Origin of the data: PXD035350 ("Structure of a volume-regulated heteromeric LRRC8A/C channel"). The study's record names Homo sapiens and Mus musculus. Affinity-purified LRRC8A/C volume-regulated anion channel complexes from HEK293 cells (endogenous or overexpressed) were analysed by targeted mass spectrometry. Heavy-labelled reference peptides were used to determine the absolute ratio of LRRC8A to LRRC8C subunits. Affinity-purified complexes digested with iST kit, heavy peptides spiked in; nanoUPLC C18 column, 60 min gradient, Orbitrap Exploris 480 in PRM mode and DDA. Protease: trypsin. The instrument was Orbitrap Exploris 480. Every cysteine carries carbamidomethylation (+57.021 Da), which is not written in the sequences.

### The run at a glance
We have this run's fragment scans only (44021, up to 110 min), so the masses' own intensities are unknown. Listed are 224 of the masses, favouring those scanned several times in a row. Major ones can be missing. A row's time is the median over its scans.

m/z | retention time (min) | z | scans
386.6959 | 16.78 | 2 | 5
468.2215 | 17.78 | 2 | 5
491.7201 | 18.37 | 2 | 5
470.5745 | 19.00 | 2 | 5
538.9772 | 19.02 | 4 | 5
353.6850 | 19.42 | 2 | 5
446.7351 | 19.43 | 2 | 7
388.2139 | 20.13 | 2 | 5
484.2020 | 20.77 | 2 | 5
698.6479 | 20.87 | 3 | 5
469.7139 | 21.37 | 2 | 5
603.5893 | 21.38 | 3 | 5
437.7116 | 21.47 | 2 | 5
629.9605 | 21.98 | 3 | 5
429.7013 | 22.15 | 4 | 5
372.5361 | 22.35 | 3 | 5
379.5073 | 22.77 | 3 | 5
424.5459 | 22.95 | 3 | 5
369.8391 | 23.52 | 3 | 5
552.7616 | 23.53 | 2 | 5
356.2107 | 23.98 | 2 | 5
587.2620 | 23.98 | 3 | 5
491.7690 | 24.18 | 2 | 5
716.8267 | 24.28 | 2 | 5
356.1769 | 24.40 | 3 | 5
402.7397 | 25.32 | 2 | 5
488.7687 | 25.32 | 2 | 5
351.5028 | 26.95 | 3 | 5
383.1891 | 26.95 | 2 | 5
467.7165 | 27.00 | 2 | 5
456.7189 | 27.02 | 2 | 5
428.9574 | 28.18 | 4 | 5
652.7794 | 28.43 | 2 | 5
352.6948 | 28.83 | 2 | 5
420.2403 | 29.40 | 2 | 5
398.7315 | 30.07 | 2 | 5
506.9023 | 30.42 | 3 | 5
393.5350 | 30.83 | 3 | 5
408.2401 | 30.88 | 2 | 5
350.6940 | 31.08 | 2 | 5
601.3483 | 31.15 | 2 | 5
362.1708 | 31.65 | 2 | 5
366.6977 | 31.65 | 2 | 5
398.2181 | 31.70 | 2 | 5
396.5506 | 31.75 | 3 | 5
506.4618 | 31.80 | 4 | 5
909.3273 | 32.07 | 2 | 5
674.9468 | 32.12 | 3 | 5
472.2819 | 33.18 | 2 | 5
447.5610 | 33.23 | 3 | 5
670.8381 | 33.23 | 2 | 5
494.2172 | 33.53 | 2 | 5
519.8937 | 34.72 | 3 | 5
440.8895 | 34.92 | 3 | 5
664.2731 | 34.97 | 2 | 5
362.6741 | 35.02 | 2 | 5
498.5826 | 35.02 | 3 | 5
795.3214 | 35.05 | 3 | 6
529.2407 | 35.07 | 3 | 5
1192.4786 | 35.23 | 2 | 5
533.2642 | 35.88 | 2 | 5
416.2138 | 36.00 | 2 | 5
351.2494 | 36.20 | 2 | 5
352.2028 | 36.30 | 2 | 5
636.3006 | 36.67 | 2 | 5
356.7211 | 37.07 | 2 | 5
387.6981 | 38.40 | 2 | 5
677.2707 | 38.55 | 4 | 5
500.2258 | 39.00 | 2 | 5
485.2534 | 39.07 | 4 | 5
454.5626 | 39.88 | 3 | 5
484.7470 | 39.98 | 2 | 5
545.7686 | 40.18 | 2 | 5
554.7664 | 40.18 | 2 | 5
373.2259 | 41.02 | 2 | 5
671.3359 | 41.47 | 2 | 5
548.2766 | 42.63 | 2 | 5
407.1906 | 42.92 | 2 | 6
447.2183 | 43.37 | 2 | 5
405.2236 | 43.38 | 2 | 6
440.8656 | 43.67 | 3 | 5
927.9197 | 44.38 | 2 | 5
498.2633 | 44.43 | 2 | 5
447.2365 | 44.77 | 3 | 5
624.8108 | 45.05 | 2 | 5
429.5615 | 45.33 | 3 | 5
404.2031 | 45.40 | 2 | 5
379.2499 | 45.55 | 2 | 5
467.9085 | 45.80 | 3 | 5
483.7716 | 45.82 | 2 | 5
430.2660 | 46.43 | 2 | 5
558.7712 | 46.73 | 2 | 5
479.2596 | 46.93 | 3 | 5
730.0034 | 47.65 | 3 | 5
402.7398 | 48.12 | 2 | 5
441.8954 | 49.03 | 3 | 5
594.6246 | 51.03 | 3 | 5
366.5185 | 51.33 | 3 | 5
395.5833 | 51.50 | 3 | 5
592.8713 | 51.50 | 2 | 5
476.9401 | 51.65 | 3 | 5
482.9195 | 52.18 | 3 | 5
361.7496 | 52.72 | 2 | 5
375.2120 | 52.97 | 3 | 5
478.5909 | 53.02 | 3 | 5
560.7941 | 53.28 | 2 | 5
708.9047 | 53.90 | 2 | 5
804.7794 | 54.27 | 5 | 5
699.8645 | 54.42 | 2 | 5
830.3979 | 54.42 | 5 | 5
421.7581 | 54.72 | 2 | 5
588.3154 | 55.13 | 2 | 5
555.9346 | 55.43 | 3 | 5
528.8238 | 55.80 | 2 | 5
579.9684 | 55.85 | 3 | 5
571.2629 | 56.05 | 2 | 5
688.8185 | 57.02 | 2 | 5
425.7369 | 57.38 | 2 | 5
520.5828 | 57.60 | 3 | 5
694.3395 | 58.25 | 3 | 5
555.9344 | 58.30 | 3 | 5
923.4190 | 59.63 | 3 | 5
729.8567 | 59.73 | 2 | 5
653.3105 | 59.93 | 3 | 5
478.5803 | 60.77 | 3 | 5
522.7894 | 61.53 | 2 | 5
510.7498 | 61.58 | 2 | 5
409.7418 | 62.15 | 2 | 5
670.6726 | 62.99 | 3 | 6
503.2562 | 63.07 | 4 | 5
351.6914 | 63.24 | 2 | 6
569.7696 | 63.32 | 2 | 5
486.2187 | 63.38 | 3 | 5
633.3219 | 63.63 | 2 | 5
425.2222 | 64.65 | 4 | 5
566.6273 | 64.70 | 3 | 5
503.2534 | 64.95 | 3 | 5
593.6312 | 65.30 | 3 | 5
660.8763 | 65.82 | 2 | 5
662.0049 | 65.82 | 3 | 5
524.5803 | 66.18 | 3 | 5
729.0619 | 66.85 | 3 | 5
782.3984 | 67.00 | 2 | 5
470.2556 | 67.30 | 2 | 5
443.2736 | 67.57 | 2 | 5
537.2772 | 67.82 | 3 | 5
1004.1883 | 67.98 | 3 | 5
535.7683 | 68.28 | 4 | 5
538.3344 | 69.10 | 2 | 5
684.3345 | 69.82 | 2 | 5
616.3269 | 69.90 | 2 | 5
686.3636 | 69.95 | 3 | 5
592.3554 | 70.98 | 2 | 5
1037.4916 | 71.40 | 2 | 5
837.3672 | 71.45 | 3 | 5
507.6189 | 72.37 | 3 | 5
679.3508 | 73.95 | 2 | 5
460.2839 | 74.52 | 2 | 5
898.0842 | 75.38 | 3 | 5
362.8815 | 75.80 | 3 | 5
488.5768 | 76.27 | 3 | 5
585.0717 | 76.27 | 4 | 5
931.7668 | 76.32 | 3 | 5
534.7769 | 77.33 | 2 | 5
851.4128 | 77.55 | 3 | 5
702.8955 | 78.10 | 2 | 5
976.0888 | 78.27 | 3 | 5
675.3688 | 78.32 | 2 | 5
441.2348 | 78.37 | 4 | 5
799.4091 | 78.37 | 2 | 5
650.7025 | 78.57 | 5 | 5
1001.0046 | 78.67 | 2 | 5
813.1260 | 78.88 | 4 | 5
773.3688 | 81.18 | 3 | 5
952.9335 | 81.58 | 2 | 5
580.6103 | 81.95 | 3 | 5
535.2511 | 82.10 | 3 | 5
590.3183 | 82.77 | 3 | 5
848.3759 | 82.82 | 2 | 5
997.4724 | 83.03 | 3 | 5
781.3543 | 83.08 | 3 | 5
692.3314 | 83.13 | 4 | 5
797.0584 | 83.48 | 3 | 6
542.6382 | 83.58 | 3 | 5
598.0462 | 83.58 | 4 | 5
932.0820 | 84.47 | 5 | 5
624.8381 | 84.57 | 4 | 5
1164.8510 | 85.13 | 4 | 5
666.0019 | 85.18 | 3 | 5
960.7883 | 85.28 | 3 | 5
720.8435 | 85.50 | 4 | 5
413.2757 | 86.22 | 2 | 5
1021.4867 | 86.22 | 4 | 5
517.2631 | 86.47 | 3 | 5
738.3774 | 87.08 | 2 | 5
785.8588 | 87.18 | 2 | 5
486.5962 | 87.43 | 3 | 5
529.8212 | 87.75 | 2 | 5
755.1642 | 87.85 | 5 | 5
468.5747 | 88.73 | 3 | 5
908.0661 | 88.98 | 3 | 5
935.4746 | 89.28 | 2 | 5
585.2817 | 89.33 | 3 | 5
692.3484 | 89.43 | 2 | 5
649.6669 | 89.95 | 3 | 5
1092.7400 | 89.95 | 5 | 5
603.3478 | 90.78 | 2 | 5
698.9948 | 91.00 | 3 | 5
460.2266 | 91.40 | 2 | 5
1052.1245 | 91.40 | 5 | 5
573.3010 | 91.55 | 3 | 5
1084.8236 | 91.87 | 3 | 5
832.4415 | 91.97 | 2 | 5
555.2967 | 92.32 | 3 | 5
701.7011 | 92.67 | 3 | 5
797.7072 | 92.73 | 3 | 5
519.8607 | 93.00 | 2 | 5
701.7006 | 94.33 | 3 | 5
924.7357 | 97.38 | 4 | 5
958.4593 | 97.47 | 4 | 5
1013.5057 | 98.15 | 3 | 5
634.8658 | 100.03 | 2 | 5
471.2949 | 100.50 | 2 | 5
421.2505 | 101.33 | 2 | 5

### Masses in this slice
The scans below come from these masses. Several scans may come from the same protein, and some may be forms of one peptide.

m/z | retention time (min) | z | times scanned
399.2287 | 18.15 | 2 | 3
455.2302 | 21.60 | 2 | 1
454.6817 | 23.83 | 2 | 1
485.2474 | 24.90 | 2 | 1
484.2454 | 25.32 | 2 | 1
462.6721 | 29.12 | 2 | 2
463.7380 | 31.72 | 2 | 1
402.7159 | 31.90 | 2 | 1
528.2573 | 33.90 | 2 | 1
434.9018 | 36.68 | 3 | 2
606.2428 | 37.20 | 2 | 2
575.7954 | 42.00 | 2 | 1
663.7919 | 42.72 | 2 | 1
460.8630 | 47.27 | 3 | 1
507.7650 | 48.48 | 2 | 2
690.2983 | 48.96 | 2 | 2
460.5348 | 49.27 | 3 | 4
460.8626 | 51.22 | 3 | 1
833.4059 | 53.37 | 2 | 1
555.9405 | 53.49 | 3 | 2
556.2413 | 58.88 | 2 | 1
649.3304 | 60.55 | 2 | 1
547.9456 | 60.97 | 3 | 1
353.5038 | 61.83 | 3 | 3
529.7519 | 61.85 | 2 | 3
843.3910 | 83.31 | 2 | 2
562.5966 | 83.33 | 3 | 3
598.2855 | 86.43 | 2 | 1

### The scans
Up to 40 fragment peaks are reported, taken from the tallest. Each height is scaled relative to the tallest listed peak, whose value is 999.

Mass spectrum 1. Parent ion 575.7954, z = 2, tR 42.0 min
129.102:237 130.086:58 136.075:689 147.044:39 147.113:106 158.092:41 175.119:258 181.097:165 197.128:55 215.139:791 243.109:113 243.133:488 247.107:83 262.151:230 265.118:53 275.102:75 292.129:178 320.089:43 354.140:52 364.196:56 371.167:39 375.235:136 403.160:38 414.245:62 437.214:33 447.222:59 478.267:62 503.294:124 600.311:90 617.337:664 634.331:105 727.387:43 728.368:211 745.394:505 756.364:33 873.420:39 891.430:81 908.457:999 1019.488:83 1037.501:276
Rank 1: LEYQNQISR
Assignment confidence: 0.99
Peaks accounted for: 175.119 = y1, 262.151 = y2, 375.235 = y3, 503.294 = y4, 617.337 = y5, 745.394 = y6, 908.457 = y7, 1037.501 = y8, 243.133 = b2, 158.092 = y1-NH3, 600.311 = y5-NH3, 727.387 = y6-H2O, 728.368 = y6-NH3, 364.196 = y6-H2O 2+, 891.430 = y7-NH3, 1019.488 = y8-H2O, 215.139 = a2, 243.109 = int(QN), 292.129 = int(YQ), 371.167 = int(QNQ), 136.075 = Y immonium

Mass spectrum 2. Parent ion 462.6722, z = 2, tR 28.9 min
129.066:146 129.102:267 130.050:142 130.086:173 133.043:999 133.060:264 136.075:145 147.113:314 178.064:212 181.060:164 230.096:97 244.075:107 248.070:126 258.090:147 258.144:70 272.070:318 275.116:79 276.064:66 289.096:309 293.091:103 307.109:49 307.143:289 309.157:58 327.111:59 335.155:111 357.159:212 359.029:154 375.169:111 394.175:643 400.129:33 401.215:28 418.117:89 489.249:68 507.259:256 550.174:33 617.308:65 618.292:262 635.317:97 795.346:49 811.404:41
Rank 1: LTCPCCN
Assignment confidence: 0.30
Runners-up: other 0.70
Peaks accounted for: 133.060 = y1, 293.091 = y2, 550.174 = y4, 375.169 = b3, 276.064 = y2-NH3, 357.159 = b3-H2O, 133.043 = C(cam) immonium

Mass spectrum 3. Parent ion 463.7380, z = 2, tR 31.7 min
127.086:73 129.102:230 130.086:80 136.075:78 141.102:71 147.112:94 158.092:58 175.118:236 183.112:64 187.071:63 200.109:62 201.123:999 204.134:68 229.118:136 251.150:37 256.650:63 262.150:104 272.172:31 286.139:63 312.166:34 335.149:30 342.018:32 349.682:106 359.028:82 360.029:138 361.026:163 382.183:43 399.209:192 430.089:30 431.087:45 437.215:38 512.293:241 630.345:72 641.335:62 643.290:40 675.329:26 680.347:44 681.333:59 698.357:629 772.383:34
Rank 1: DLGEIHSR
Assignment confidence: 0.99
Peaks accounted for: 175.118 = y1, 262.150 = y2, 399.209 = y3, 512.293 = y4, 256.650 = y4 2+, 641.335 = y5, 698.357 = y6, 349.682 = y6 2+, 229.118 = b2, 286.139 = b3, 158.092 = y1-NH3, 382.183 = y3-NH3, 312.166 = y5-H2O 2+, 680.347 = y6-H2O, 681.333 = y6-NH3, 201.123 = a2, 187.071 = int(GE), 251.150 = int(IH), 437.215 = int(GEIH)

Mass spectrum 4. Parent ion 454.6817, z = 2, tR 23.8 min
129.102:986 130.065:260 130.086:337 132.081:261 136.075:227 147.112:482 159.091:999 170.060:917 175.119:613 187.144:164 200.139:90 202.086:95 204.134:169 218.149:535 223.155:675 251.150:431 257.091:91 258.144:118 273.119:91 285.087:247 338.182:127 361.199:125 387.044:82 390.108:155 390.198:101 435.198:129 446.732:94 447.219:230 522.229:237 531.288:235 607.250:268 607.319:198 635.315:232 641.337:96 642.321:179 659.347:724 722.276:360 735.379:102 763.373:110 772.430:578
Rank 1: WDCGGDAK
Assignment confidence: 0.99
Peaks accounted for: 147.112 = y1, 218.149 = y2, 390.198 = y4, 447.219 = y5, 607.250 = y6, 722.276 = y7, 129.102 = y1-H2O, 130.086 = y1-NH3, 200.139 = y2-H2O, 390.108 = int(DCGG), 159.091 = W immonium

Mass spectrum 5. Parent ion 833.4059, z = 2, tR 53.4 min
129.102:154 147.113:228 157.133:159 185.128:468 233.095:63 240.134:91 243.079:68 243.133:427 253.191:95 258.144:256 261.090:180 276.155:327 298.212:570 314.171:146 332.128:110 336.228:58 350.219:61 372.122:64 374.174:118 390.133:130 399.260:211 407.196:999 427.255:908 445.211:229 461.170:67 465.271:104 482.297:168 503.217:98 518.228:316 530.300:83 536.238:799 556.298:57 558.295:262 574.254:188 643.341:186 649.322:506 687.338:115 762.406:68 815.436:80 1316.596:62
Rank 1: LVHSNLEDDPEEIR
Assignment confidence: 0.60
Runners-up: other 0.40
Peaks accounted for: 643.341 = y5, 1316.596 = y11, 350.219 = b3

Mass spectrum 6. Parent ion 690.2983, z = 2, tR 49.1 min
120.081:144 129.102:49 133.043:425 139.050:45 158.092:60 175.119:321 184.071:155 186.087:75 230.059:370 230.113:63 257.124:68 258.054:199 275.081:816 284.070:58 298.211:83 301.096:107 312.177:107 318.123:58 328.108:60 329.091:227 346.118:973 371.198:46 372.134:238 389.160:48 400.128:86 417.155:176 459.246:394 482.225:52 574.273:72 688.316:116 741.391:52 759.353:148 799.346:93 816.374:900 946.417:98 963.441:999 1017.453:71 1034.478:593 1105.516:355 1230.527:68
Rank 1: CNAAFGANDFHR
Assignment confidence: 0.99
Peaks accounted for: 175.119 = y1, 312.177 = y2, 459.246 = y3, 574.273 = y4, 688.316 = y5, 759.353 = y6, 816.374 = y7, 963.441 = y8, 482.225 = y8 2+, 1034.478 = y9, 1105.516 = y10, 275.081 = b2, 346.118 = b3, 417.155 = b4, 158.092 = y1-NH3, 799.346 = y7-NH3, 946.417 = y8-NH3, 1017.453 = y9-NH3, 258.054 = b2-NH3, 328.108 = b3-H2O, 329.091 = b3-NH3, 400.128 = b4-NH3, 133.043 = a1, 318.123 = a3, 389.160 = a4, 186.087 = int(NA), 257.124 = int(NAA), 120.081 = F immonium

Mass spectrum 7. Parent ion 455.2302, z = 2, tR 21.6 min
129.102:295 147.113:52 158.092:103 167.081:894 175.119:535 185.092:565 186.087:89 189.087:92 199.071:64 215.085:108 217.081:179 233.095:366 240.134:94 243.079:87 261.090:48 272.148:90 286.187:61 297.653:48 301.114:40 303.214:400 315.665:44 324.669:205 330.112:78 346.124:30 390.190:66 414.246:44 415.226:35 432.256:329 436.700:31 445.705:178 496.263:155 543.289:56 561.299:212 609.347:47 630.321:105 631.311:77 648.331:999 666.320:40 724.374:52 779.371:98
Rank 1: NADIPSHR
Assignment confidence: 0.60
Runners-up: other 0.40
Peaks accounted for: 175.119 = y1, 496.263 = y4, 609.347 = y5, 724.374 = y6, 186.087 = b2, 301.114 = b3, 158.092 = a2

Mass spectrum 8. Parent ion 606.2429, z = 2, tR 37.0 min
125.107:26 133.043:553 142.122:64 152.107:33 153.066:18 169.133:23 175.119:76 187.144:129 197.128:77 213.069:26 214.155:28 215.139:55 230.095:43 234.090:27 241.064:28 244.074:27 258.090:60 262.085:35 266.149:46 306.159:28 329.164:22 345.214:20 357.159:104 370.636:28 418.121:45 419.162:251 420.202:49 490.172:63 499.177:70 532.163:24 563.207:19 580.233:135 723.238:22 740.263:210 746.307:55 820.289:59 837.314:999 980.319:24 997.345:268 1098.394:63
Rank 1: LTCPCCNMR
Assignment confidence: 0.99
Peaks accounted for: 175.119 = y1, 306.159 = y2, 420.202 = y3, 580.233 = y4, 740.263 = y5, 370.636 = y5 2+, 837.314 = y6, 419.162 = y6 2+, 997.345 = y7, 499.177 = y7 2+, 1098.394 = y8, 215.139 = b2, 563.207 = y4-NH3, 723.238 = y5-NH3, 820.289 = y6-NH3, 980.319 = y7-NH3, 197.128 = b2-H2O, 357.159 = b3-H2O, 187.144 = a2, 230.095 = int(CP-CO), 234.090 = int(TC-CO), 244.074 = int(TC-H2O), 258.090 = int(CP), 262.085 = int(TC), 418.121 = int(CPC), 532.163 = int(PCCN), 133.043 = C(cam) immonium

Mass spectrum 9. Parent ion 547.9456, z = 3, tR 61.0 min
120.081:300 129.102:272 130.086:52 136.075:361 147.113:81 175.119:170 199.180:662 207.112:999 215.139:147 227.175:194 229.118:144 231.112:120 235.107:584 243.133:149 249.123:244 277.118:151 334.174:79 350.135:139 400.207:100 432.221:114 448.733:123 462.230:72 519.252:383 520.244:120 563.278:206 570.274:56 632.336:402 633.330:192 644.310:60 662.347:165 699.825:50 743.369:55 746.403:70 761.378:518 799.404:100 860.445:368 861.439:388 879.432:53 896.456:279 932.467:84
Rank 1: ILEFENPHVTSNNK
Assignment confidence: 0.99
Peaks accounted for: 147.113 = y1, 462.230 = y4, 563.278 = y5, 662.347 = y6, 799.404 = y7, 400.207 = y7 2+, 896.456 = y8, 448.733 = y8 2+, 570.274 = y10 2+, 227.175 = b2, 129.102 = y1-H2O, 130.086 = y1-NH3, 879.432 = y8-NH3, 199.180 = a2, 120.081 = F immonium

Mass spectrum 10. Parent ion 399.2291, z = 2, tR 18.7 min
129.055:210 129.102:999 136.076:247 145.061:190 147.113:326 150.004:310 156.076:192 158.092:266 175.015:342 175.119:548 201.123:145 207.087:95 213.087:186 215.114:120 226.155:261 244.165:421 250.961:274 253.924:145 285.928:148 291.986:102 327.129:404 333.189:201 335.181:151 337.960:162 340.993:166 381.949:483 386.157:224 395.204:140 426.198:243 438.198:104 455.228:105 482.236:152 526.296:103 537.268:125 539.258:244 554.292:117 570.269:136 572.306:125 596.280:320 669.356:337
Rank 1: KPDNVPK
Assignment confidence: 0.98
Peaks accounted for: 147.113 = y1, 244.165 = y2, 572.306 = y5, 669.356 = y6, 335.181 = y6 2+, 226.155 = b2, 455.228 = b4, 554.292 = b5, 129.102 = y1-H2O, 438.198 = b4-NH3, 537.268 = b5-NH3, 526.296 = a5, 327.129 = int(PDN), 426.198 = int(PDNV)

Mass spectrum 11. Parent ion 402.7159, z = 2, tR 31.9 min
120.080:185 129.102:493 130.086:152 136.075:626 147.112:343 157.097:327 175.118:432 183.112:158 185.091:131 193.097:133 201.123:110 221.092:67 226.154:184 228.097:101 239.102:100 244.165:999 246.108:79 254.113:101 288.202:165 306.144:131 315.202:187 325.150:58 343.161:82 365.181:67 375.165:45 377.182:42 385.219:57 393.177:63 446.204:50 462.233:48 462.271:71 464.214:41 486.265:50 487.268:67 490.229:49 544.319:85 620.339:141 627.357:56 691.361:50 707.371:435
Rank 1: PSSAFAPK
Assignment confidence: 0.99
Peaks accounted for: 147.112 = y1, 244.165 = y2, 315.202 = y3, 462.271 = y4, 620.339 = y6, 707.371 = y7, 185.091 = b2, 343.161 = b4, 490.229 = b5, 129.102 = y1-H2O, 130.086 = y1-NH3, 226.154 = y2-H2O, 254.113 = b3-H2O, 325.150 = b4-H2O, 157.097 = a2, 462.233 = a5, 228.097 = int(SSA-H2O), 246.108 = int(SSA), 306.144 = int(SAF), 377.182 = int(SAFA), 393.177 = int(SSAF), 120.080 = F immonium

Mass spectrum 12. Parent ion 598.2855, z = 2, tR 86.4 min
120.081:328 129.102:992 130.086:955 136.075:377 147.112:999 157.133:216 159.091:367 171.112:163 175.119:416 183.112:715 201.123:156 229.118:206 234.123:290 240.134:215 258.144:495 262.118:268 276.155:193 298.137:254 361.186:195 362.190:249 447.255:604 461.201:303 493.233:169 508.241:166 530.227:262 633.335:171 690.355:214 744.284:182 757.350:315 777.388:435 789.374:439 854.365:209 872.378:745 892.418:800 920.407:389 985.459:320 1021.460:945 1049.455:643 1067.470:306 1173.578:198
Rank 1: KESM(ox)PSLMEK
Assignment confidence: 0.95
Peaks accounted for: 147.112 = y1, 276.155 = y2, 1067.470 = y9, 258.144 = b2, 789.374 = b7, 920.407 = b8, 1049.455 = b9, 129.102 = y1-H2O, 130.086 = y1-NH3, 461.201 = y8-NH3 2+, 240.134 = b2-H2O, 985.459 = b9-CH4SO, 892.418 = a8, 1021.460 = a9

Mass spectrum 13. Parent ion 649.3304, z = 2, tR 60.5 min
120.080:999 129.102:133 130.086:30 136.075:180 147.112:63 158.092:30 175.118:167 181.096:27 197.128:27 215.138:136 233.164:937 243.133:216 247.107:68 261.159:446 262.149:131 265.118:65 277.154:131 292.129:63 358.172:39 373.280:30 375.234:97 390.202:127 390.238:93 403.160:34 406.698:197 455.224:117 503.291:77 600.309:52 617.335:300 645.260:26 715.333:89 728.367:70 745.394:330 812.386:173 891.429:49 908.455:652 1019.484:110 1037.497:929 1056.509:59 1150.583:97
Compared with scan 1, the neutral mass is about 147.07 Da heavier. The peaks in common include scan 1's y1, y2, y3, y4, y5, y6, y7 and y8. Moved by the same mass: scan 1's b2 to 390.202 (b3 here).
Rank 1: FLEYQNQISR
Assignment confidence: 0.99
Peaks accounted for: 175.118 = y1, 262.149 = y2, 375.234 = y3, 503.291 = y4, 617.335 = y5, 745.394 = y6, 908.455 = y7, 1037.497 = y8, 1150.583 = y9, 261.159 = b2, 390.202 = b3, 158.092 = y1-NH3, 600.309 = y5-NH3, 728.367 = y6-NH3, 891.429 = y7-NH3, 1019.484 = b8-NH3, 233.164 = a2, 215.138 = int(LE-CO), 243.133 = int(LE), 292.129 = int(YQ), 120.080 = F immonium, 136.075 = Y immonium

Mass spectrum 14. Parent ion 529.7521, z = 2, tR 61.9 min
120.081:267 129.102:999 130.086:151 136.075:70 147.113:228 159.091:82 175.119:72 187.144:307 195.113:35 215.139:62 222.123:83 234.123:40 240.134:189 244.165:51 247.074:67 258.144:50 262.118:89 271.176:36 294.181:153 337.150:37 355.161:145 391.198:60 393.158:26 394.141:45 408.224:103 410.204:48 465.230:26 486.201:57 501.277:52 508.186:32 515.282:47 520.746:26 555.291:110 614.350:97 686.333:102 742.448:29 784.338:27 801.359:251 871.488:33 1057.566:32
Rank 1: EKDMFNFK
Assignment confidence: 0.99
Peaks accounted for: 147.113 = y1, 294.181 = y2, 408.224 = y3, 555.291 = y4, 686.333 = y5, 801.359 = y6, 465.230 = y7 2+, 258.144 = b2, 129.102 = y1-H2O, 130.086 = y1-NH3, 391.198 = y3-NH3, 784.338 = y6-NH3, 240.134 = b2-H2O, 355.161 = b3-H2O, 486.201 = b4-H2O, 520.746 = prec-H2O 2+, 234.123 = int(FN-CO), 247.074 = int(DM), 262.118 = int(FN), 393.158 = int(MFN), 394.141 = int(DMF), 508.186 = int(DMFN), 120.081 = F immonium

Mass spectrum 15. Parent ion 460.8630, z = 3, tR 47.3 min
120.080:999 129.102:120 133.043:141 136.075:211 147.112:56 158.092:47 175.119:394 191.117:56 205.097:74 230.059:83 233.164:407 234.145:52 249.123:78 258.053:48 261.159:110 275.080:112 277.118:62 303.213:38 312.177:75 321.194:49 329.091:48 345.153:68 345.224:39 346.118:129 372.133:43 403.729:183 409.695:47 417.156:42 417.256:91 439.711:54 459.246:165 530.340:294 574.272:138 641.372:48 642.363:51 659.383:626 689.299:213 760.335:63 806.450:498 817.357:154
Relative to scan 6, the neutral mass is about 0.99 Da heavier. The peaks in common include that scan's b2, b3, b4, y1, y2, y3 and y4. Moved by the same mass: that scan's y5 to 689.299, y6 to 760.335, y7 to 817.357.
Rank 1: CNAAFGAN(deam)DFHR
Assignment confidence: 0.99
Peaks accounted for: 175.119 = y1, 312.177 = y2, 459.246 = y3, 574.272 = y4, 689.299 = y5, 345.153 = y5 2+, 760.335 = y6, 817.357 = y7, 275.080 = b2, 346.118 = b3, 417.156 = b4, 158.092 = y1-NH3, 258.053 = b2-NH3, 329.091 = b3-NH3, 133.043 = a1, 205.097 = int(FG), 120.080 = F immonium

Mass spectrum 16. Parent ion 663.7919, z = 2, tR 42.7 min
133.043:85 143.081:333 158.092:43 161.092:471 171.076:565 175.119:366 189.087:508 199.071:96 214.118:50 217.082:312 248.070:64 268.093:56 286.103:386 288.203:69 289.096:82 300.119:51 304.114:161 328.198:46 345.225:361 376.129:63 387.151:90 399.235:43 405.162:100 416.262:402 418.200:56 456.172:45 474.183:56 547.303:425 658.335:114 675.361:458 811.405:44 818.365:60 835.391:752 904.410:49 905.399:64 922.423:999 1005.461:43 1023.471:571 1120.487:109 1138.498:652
Rank 1: STDTSCQMAGLR
Assignment confidence: 0.99
Peaks accounted for: 175.119 = y1, 288.203 = y2, 345.225 = y3, 416.262 = y4, 547.303 = y5, 675.361 = y6, 835.391 = y7, 418.200 = y7 2+, 922.423 = y8, 1023.471 = y9, 1138.498 = y10, 189.087 = b2, 304.114 = b3, 405.162 = b4, 158.092 = y1-NH3, 328.198 = y3-NH3, 399.235 = y4-NH3, 658.335 = y6-NH3, 818.365 = y7-NH3, 904.410 = y8-H2O, 905.399 = y8-NH3, 1005.461 = y9-H2O, 1120.487 = y10-H2O, 171.076 = b2-H2O, 286.103 = b3-H2O, 387.151 = b4-H2O, 474.183 = b5-H2O, 161.092 = a2, 199.071 = int(TD-H2O), 217.082 = int(TD), 248.070 = int(SC), 289.096 = int(CQ), 376.129 = int(SCQ), 133.043 = C(cam) immonium

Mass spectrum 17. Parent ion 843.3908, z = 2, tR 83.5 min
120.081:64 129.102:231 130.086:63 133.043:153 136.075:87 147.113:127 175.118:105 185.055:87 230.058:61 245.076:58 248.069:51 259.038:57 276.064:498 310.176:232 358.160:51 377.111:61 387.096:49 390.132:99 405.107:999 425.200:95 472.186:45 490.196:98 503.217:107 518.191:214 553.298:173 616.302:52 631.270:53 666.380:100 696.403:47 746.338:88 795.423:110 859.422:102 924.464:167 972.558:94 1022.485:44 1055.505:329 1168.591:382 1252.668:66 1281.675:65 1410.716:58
Rank 1: CDEILMEEIKDYK
Assignment confidence: 0.99
Peaks accounted for: 147.113 = y1, 310.176 = y2, 425.200 = y3, 553.298 = y4, 666.380 = y5, 795.423 = y6, 924.464 = y7, 1055.505 = y8, 1168.591 = y9, 1281.675 = y10, 1410.716 = y11, 276.064 = b2, 405.107 = b3, 518.191 = b4, 631.270 = b5, 129.102 = y1-H2O, 130.086 = y1-NH3, 387.096 = b3-H2O, 133.043 = a1, 248.069 = a2, 377.111 = a3, 490.196 = a4, 245.076 = int(DE), 358.160 = int(DEI), 390.132 = int(MEE), 503.217 = int(LMEE), 136.075 = Y immonium

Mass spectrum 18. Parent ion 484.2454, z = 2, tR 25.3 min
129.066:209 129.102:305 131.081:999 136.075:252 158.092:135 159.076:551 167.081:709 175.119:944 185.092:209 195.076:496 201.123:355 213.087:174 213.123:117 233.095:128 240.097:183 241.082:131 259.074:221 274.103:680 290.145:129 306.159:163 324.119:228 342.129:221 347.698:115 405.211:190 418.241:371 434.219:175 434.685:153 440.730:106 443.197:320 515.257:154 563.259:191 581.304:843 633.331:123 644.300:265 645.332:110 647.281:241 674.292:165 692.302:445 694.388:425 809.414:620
Rank 1: SADLYKDR
Assignment confidence: 0.99
Peaks accounted for: 175.119 = y1, 290.145 = y2, 418.241 = y3, 581.304 = y4, 694.388 = y5, 347.698 = y5 2+, 809.414 = y6, 405.211 = y6 2+, 440.730 = y7 2+, 159.076 = b2, 274.103 = b3, 158.092 = y1-NH3, 131.081 = a2, 136.075 = Y immonium

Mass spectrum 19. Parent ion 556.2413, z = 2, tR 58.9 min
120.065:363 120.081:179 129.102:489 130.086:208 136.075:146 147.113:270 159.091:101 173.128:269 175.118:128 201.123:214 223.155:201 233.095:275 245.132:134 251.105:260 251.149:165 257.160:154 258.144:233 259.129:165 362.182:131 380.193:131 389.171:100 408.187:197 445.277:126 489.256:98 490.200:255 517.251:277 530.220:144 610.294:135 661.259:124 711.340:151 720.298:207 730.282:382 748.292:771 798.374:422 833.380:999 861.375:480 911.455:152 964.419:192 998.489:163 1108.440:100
Rank 1: DREEMSIMT
Assignment confidence: 0.99
Peaks accounted for: 120.065 = y1, 251.105 = y2, 530.220 = b4, 661.259 = b5, 748.292 = b6, 861.375 = b7, 233.095 = y2-H2O, 730.282 = b6-H2O, 720.298 = a6, 833.380 = a7
Probably mixed in: ISISTSGGSFR/2 at m/z 556.29, with 175.118 = y1, 201.123 = b2, 610.294 = y6, 711.340 = y7, 798.374 = y8, 911.455 = y9, 998.489 = y10

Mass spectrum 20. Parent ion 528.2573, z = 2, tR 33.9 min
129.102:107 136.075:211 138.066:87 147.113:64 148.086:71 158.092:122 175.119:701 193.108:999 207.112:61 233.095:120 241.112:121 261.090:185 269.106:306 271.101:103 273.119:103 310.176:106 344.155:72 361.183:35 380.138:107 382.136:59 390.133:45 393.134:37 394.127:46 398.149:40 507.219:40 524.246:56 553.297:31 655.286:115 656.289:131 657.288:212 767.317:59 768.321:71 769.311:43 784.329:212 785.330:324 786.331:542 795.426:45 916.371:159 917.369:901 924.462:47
Against scan 17, the neutral mass is about 630.27 Da lighter. Shared peaks include scan 17's y1, y2, y4, y6 and y7.
Rank 1: MEEIKDYK
Assignment confidence: 0.85
Runners-up: other 0.15
Peaks accounted for: 147.113 = y1, 310.176 = y2, 553.297 = y4, 795.426 = y6, 924.462 = y7, 261.090 = b2, 390.133 = b3, 129.102 = y1-H2O, 233.095 = a2, 136.075 = Y immonium

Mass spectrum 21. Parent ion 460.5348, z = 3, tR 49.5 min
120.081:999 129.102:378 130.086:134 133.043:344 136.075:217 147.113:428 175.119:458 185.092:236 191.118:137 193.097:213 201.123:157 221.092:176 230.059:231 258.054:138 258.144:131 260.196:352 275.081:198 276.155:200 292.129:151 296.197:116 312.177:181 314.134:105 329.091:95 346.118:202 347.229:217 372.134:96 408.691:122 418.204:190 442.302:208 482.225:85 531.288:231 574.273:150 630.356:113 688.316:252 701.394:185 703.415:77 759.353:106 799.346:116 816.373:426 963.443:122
The same neutral mass as scan 6, at another charge and at about the same time. Shared peaks include that scan's y1, y2, y4, y5, y6, y7, y8 and y8 2+.
Rank 1: CNAAFGANDFHR
Assignment confidence: 0.99
Peaks accounted for: 175.119 = y1, 312.177 = y2, 574.273 = y4, 688.316 = y5, 759.353 = y6, 816.373 = y7, 408.691 = y7 2+, 963.443 = y8, 482.225 = y8 2+, 275.081 = b2, 346.118 = b3, 799.346 = y7-NH3, 258.054 = b2-NH3, 329.091 = b3-NH3, 133.043 = a1, 120.081 = F immonium

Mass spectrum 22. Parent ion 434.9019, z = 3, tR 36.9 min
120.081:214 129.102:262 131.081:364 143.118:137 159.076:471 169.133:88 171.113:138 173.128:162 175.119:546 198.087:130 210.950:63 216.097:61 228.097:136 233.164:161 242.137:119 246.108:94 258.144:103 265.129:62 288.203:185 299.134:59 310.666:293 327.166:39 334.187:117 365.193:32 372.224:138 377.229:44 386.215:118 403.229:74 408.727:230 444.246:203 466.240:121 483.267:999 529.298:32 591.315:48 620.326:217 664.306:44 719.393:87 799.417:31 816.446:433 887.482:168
Rank 1: TGSAVAPVHPPNR
Assignment confidence: 0.99
Peaks accounted for: 175.119 = y1, 386.215 = y3, 483.267 = y4, 242.137 = y4 2+, 620.326 = y5, 310.666 = y5 2+, 719.393 = y6, 816.446 = y7, 408.727 = y7 2+, 887.482 = y8, 444.246 = y8 2+, 529.298 = y10 2+, 159.076 = b2, 246.108 = b3, 466.240 = y4-NH3, 799.417 = y7-NH3, 228.097 = b3-H2O, 299.134 = b4-H2O, 131.081 = a2, 143.118 = int(AV-CO), 171.113 = int(AV), 198.087 = int(GSA-H2O), 216.097 = int(GSA), 258.144 = int(SAV), 334.187 = int(PVH)

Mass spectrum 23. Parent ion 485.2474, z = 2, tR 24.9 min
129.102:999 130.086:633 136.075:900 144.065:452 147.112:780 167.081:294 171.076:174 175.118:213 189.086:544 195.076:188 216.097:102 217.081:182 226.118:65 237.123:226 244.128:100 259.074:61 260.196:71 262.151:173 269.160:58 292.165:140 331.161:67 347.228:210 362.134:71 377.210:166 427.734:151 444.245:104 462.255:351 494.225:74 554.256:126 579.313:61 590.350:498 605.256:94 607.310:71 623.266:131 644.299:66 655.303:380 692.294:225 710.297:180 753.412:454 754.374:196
Rank 1: DTYKDSIK
Assignment confidence: 0.99
Peaks accounted for: 147.112 = y1, 260.196 = y2, 347.228 = y3, 462.255 = y4, 590.350 = y5, 753.412 = y6, 377.210 = y6 2+, 427.734 = y7 2+, 217.081 = b2, 623.266 = b5, 710.297 = b6, 129.102 = y1-H2O, 130.086 = y1-NH3, 444.245 = y4-H2O, 362.134 = b3-H2O, 605.256 = b5-H2O, 692.294 = b6-H2O, 189.086 = a2, 244.128 = int(KD), 292.165 = int(YK), 331.161 = int(KDS), 494.225 = int(YKDS), 136.075 = Y immonium

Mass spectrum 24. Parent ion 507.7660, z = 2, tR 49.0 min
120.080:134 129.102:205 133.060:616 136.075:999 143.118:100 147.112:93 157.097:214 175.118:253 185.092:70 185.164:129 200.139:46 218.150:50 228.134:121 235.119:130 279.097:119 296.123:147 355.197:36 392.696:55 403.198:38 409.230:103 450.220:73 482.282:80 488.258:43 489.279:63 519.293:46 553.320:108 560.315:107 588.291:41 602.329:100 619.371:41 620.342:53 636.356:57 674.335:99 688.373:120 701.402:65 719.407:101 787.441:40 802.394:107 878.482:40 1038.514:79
Rank 1: KAFTATVYN
Assignment confidence: 0.99
Peaks accounted for: 133.060 = y1, 296.123 = y2, 200.139 = b2, 519.293 = b5, 620.342 = b6, 719.407 = b7, 279.097 = y2-NH3, 602.329 = b6-H2O, 701.402 = b7-H2O, 120.080 = F immonium, 136.075 = Y immonium

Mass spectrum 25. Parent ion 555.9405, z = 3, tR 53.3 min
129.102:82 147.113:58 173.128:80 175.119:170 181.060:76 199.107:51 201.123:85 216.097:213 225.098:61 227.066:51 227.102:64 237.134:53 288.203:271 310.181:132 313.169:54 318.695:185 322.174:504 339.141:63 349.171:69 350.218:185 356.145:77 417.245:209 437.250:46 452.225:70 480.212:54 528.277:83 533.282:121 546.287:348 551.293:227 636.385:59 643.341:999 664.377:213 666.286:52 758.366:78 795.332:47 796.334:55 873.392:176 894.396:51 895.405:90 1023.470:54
Rank 1: LVHSNLEDDPEEIR
Assignment confidence: 0.99
Peaks accounted for: 175.119 = y1, 288.203 = y2, 417.245 = y3, 546.287 = y4, 643.341 = y5, 322.174 = y5 2+, 758.366 = y6, 873.392 = y7, 350.218 = b3, 437.250 = b4, 551.293 = b5, 664.377 = b6, 1023.470 = b9, 528.277 = y4-H2O, 313.169 = y5-H2O 2+, 533.282 = b5-H2O, 636.385 = a6, 199.107 = int(PE-CO), 225.098 = int(HS), 227.102 = int(PE), 237.134 = int(VH), 339.141 = int(HSN), 356.145 = int(PEE), 452.225 = int(HSNL)
Probably mixed in: SQVEWMSDK/2 at m/z 555.25, with 147.113 = y1, 216.097 = b2, 349.171 = y3, 480.212 = y4, 666.286 = y5, 795.332 = y6, 894.396 = y7

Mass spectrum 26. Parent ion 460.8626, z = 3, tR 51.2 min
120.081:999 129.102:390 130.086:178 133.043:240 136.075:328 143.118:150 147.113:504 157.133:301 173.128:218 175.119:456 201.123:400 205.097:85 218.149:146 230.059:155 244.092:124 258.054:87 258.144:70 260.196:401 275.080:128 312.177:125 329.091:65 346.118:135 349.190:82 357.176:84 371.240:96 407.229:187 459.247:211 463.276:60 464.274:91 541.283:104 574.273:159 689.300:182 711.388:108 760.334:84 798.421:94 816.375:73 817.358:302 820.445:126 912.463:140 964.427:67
Same precursor as scan 15, but 4 min later. Shared peaks include scan 15's b3, y1, y2, y3, y4, y5, y6 and y7.
Rank 1: CNAAFGAN(deam)DFHR
Assignment confidence: 0.99
Peaks accounted for: 175.119 = y1, 312.177 = y2, 459.247 = y3, 574.273 = y4, 689.300 = y5, 760.334 = y6, 817.358 = y7, 964.427 = y8, 275.080 = b2, 346.118 = b3, 258.054 = b2-NH3, 329.091 = b3-NH3, 133.043 = a1, 205.097 = int(FG), 244.092 = int(GAN(deam)), 120.081 = F immonium

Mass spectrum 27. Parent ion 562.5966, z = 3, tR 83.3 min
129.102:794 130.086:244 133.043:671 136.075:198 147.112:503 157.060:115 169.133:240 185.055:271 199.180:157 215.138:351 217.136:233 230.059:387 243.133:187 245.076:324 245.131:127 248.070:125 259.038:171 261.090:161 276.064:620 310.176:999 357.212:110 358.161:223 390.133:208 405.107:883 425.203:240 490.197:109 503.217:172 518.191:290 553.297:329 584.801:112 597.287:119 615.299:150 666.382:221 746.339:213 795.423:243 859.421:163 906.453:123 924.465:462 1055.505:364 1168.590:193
The same neutral mass as scan 17, at another charge and at about the same time. Shared peaks include scan 17's y2, y3, y4, y5, y6, y7, y8 and y9.
Rank 1: CDEILMEEIKDYK
Assignment confidence: 0.99
Peaks accounted for: 147.112 = y1, 310.176 = y2, 425.203 = y3, 553.297 = y4, 666.382 = y5, 795.423 = y6, 924.465 = y7, 1055.505 = y8, 1168.590 = y9, 584.801 = y9 2+, 276.064 = b2, 405.107 = b3, 518.191 = b4, 129.102 = y1-H2O, 130.086 = y1-NH3, 906.453 = y7-H2O, 133.043 = a1, 248.070 = a2, 490.197 = a4, 215.138 = int(EI-CO), 217.136 = int(LM-CO), 243.133 = int(EI), 245.076 = int(DE), 245.131 = int(LM), 261.090 = int(ME), 357.212 = int(IKD), 358.161 = int(DEI), 390.133 = int(MEE), 503.217 = int(LMEE), 136.075 = Y immonium

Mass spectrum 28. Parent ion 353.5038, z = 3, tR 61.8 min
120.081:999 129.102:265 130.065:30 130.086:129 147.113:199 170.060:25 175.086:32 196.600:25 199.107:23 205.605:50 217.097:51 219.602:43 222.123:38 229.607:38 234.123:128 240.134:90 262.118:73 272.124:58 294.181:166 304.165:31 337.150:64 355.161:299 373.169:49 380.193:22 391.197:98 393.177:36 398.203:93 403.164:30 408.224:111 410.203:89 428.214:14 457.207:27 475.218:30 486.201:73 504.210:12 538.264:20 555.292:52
The same neutral mass as scan 14, at another charge and at about the same time. Shared peaks include scan 14's y1, y2, y3 and y4.
Rank 1: EKDMFNFK
Assignment confidence: 0.99
Peaks accounted for: 147.113 = y1, 294.181 = y2, 408.224 = y3, 555.292 = y4, 373.169 = b3, 504.210 = b4, 129.102 = y1-H2O, 130.086 = y1-NH3, 391.197 = y3-NH3, 538.264 = y4-NH3, 240.134 = b2-H2O, 355.161 = b3-H2O, 486.201 = b4-H2O, 234.123 = int(FN-CO), 262.118 = int(FN), 120.081 = F immonium

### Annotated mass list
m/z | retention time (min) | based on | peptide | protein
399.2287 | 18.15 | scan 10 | KPDNVPK | RNF20
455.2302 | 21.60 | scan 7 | NADIPSHR (uncertain) | IFT22, if the peptide is right
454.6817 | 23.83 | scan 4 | WDCGGDAK | IFT22
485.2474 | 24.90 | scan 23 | DTYKDSIK | SPC25
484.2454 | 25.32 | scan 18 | SADLYKDR | SPC25
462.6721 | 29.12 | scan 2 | LTCPCCN (only a guess) | RNF20 (or a close relative), if the peptide is right
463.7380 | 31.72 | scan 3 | DLGEIHSR | BLOC1S5
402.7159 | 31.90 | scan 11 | PSSAFAPK | CPEB4
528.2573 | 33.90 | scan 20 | MEEIKDYK | RNF20
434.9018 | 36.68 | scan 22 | TGSAVAPVHPPNR | PELP1
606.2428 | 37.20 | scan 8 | LTCPCCNMR | RNF20
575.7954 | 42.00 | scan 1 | LEYQNQISR | SPC25
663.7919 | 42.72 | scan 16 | STDTSCQMAGLR | SPC25
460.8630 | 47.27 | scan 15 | CNAAFGAN(deam)DFHR | RNF20
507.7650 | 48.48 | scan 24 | KAFTATVYN | SPC25
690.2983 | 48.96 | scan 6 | CNAAFGANDFHR | RNF20
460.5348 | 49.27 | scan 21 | CNAAFGANDFHR | RNF20
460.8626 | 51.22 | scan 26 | CNAAFGAN(deam)DFHR | RNF20
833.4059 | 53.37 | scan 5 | LVHSNLEDDPEEIR (uncertain) | IFT22, if the peptide is right
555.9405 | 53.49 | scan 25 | LVHSNLEDDPEEIR | IFT22
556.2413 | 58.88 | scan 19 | DREEMSIMT | IFT22
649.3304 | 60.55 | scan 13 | FLEYQNQISR | SPC25
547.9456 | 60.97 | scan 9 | ILEFENPHVTSNNK | IFT22
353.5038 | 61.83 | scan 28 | EKDMFNFK | RNF20
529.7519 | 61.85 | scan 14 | EKDMFNFK | RNF20
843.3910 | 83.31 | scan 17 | CDEILMEEIKDYK | RNF20
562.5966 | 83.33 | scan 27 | CDEILMEEIKDYK | RNF20
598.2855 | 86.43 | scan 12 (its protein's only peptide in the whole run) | KESM(ox)PSLMEK | RIT2 (rests on one peptide)

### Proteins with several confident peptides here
- Scans 1, 13, 16, 18, 23 and 24: 6 peptides of Kinetochore protein Spc25 (SPC25, Q9HBM1). These scans cover residues 22-41, 61-70, 134-141 and 216-224 of its 224 residues.
- Scans 4, 9, 19 and 25: 4 peptides of Intraflagellar transport protein 22 homolog (IFT22, Q9H7X7). These scans cover residues 40-53, 62-69, 145-158 and 177-185 of its 185 residues. Scans 5 and 7 may belong here too.
- Scans 6, 8, 10, 14, 15, 17, 20, 21, 26, 27 and 28: 6 peptides of E3 ubiquitin-protein ligase BRE1A (RNF20, Q5VTR2). These scans cover residues 873-880, 898-917, 920-928 and 960-971 of its 975 residues. Scan 2 may belong here too.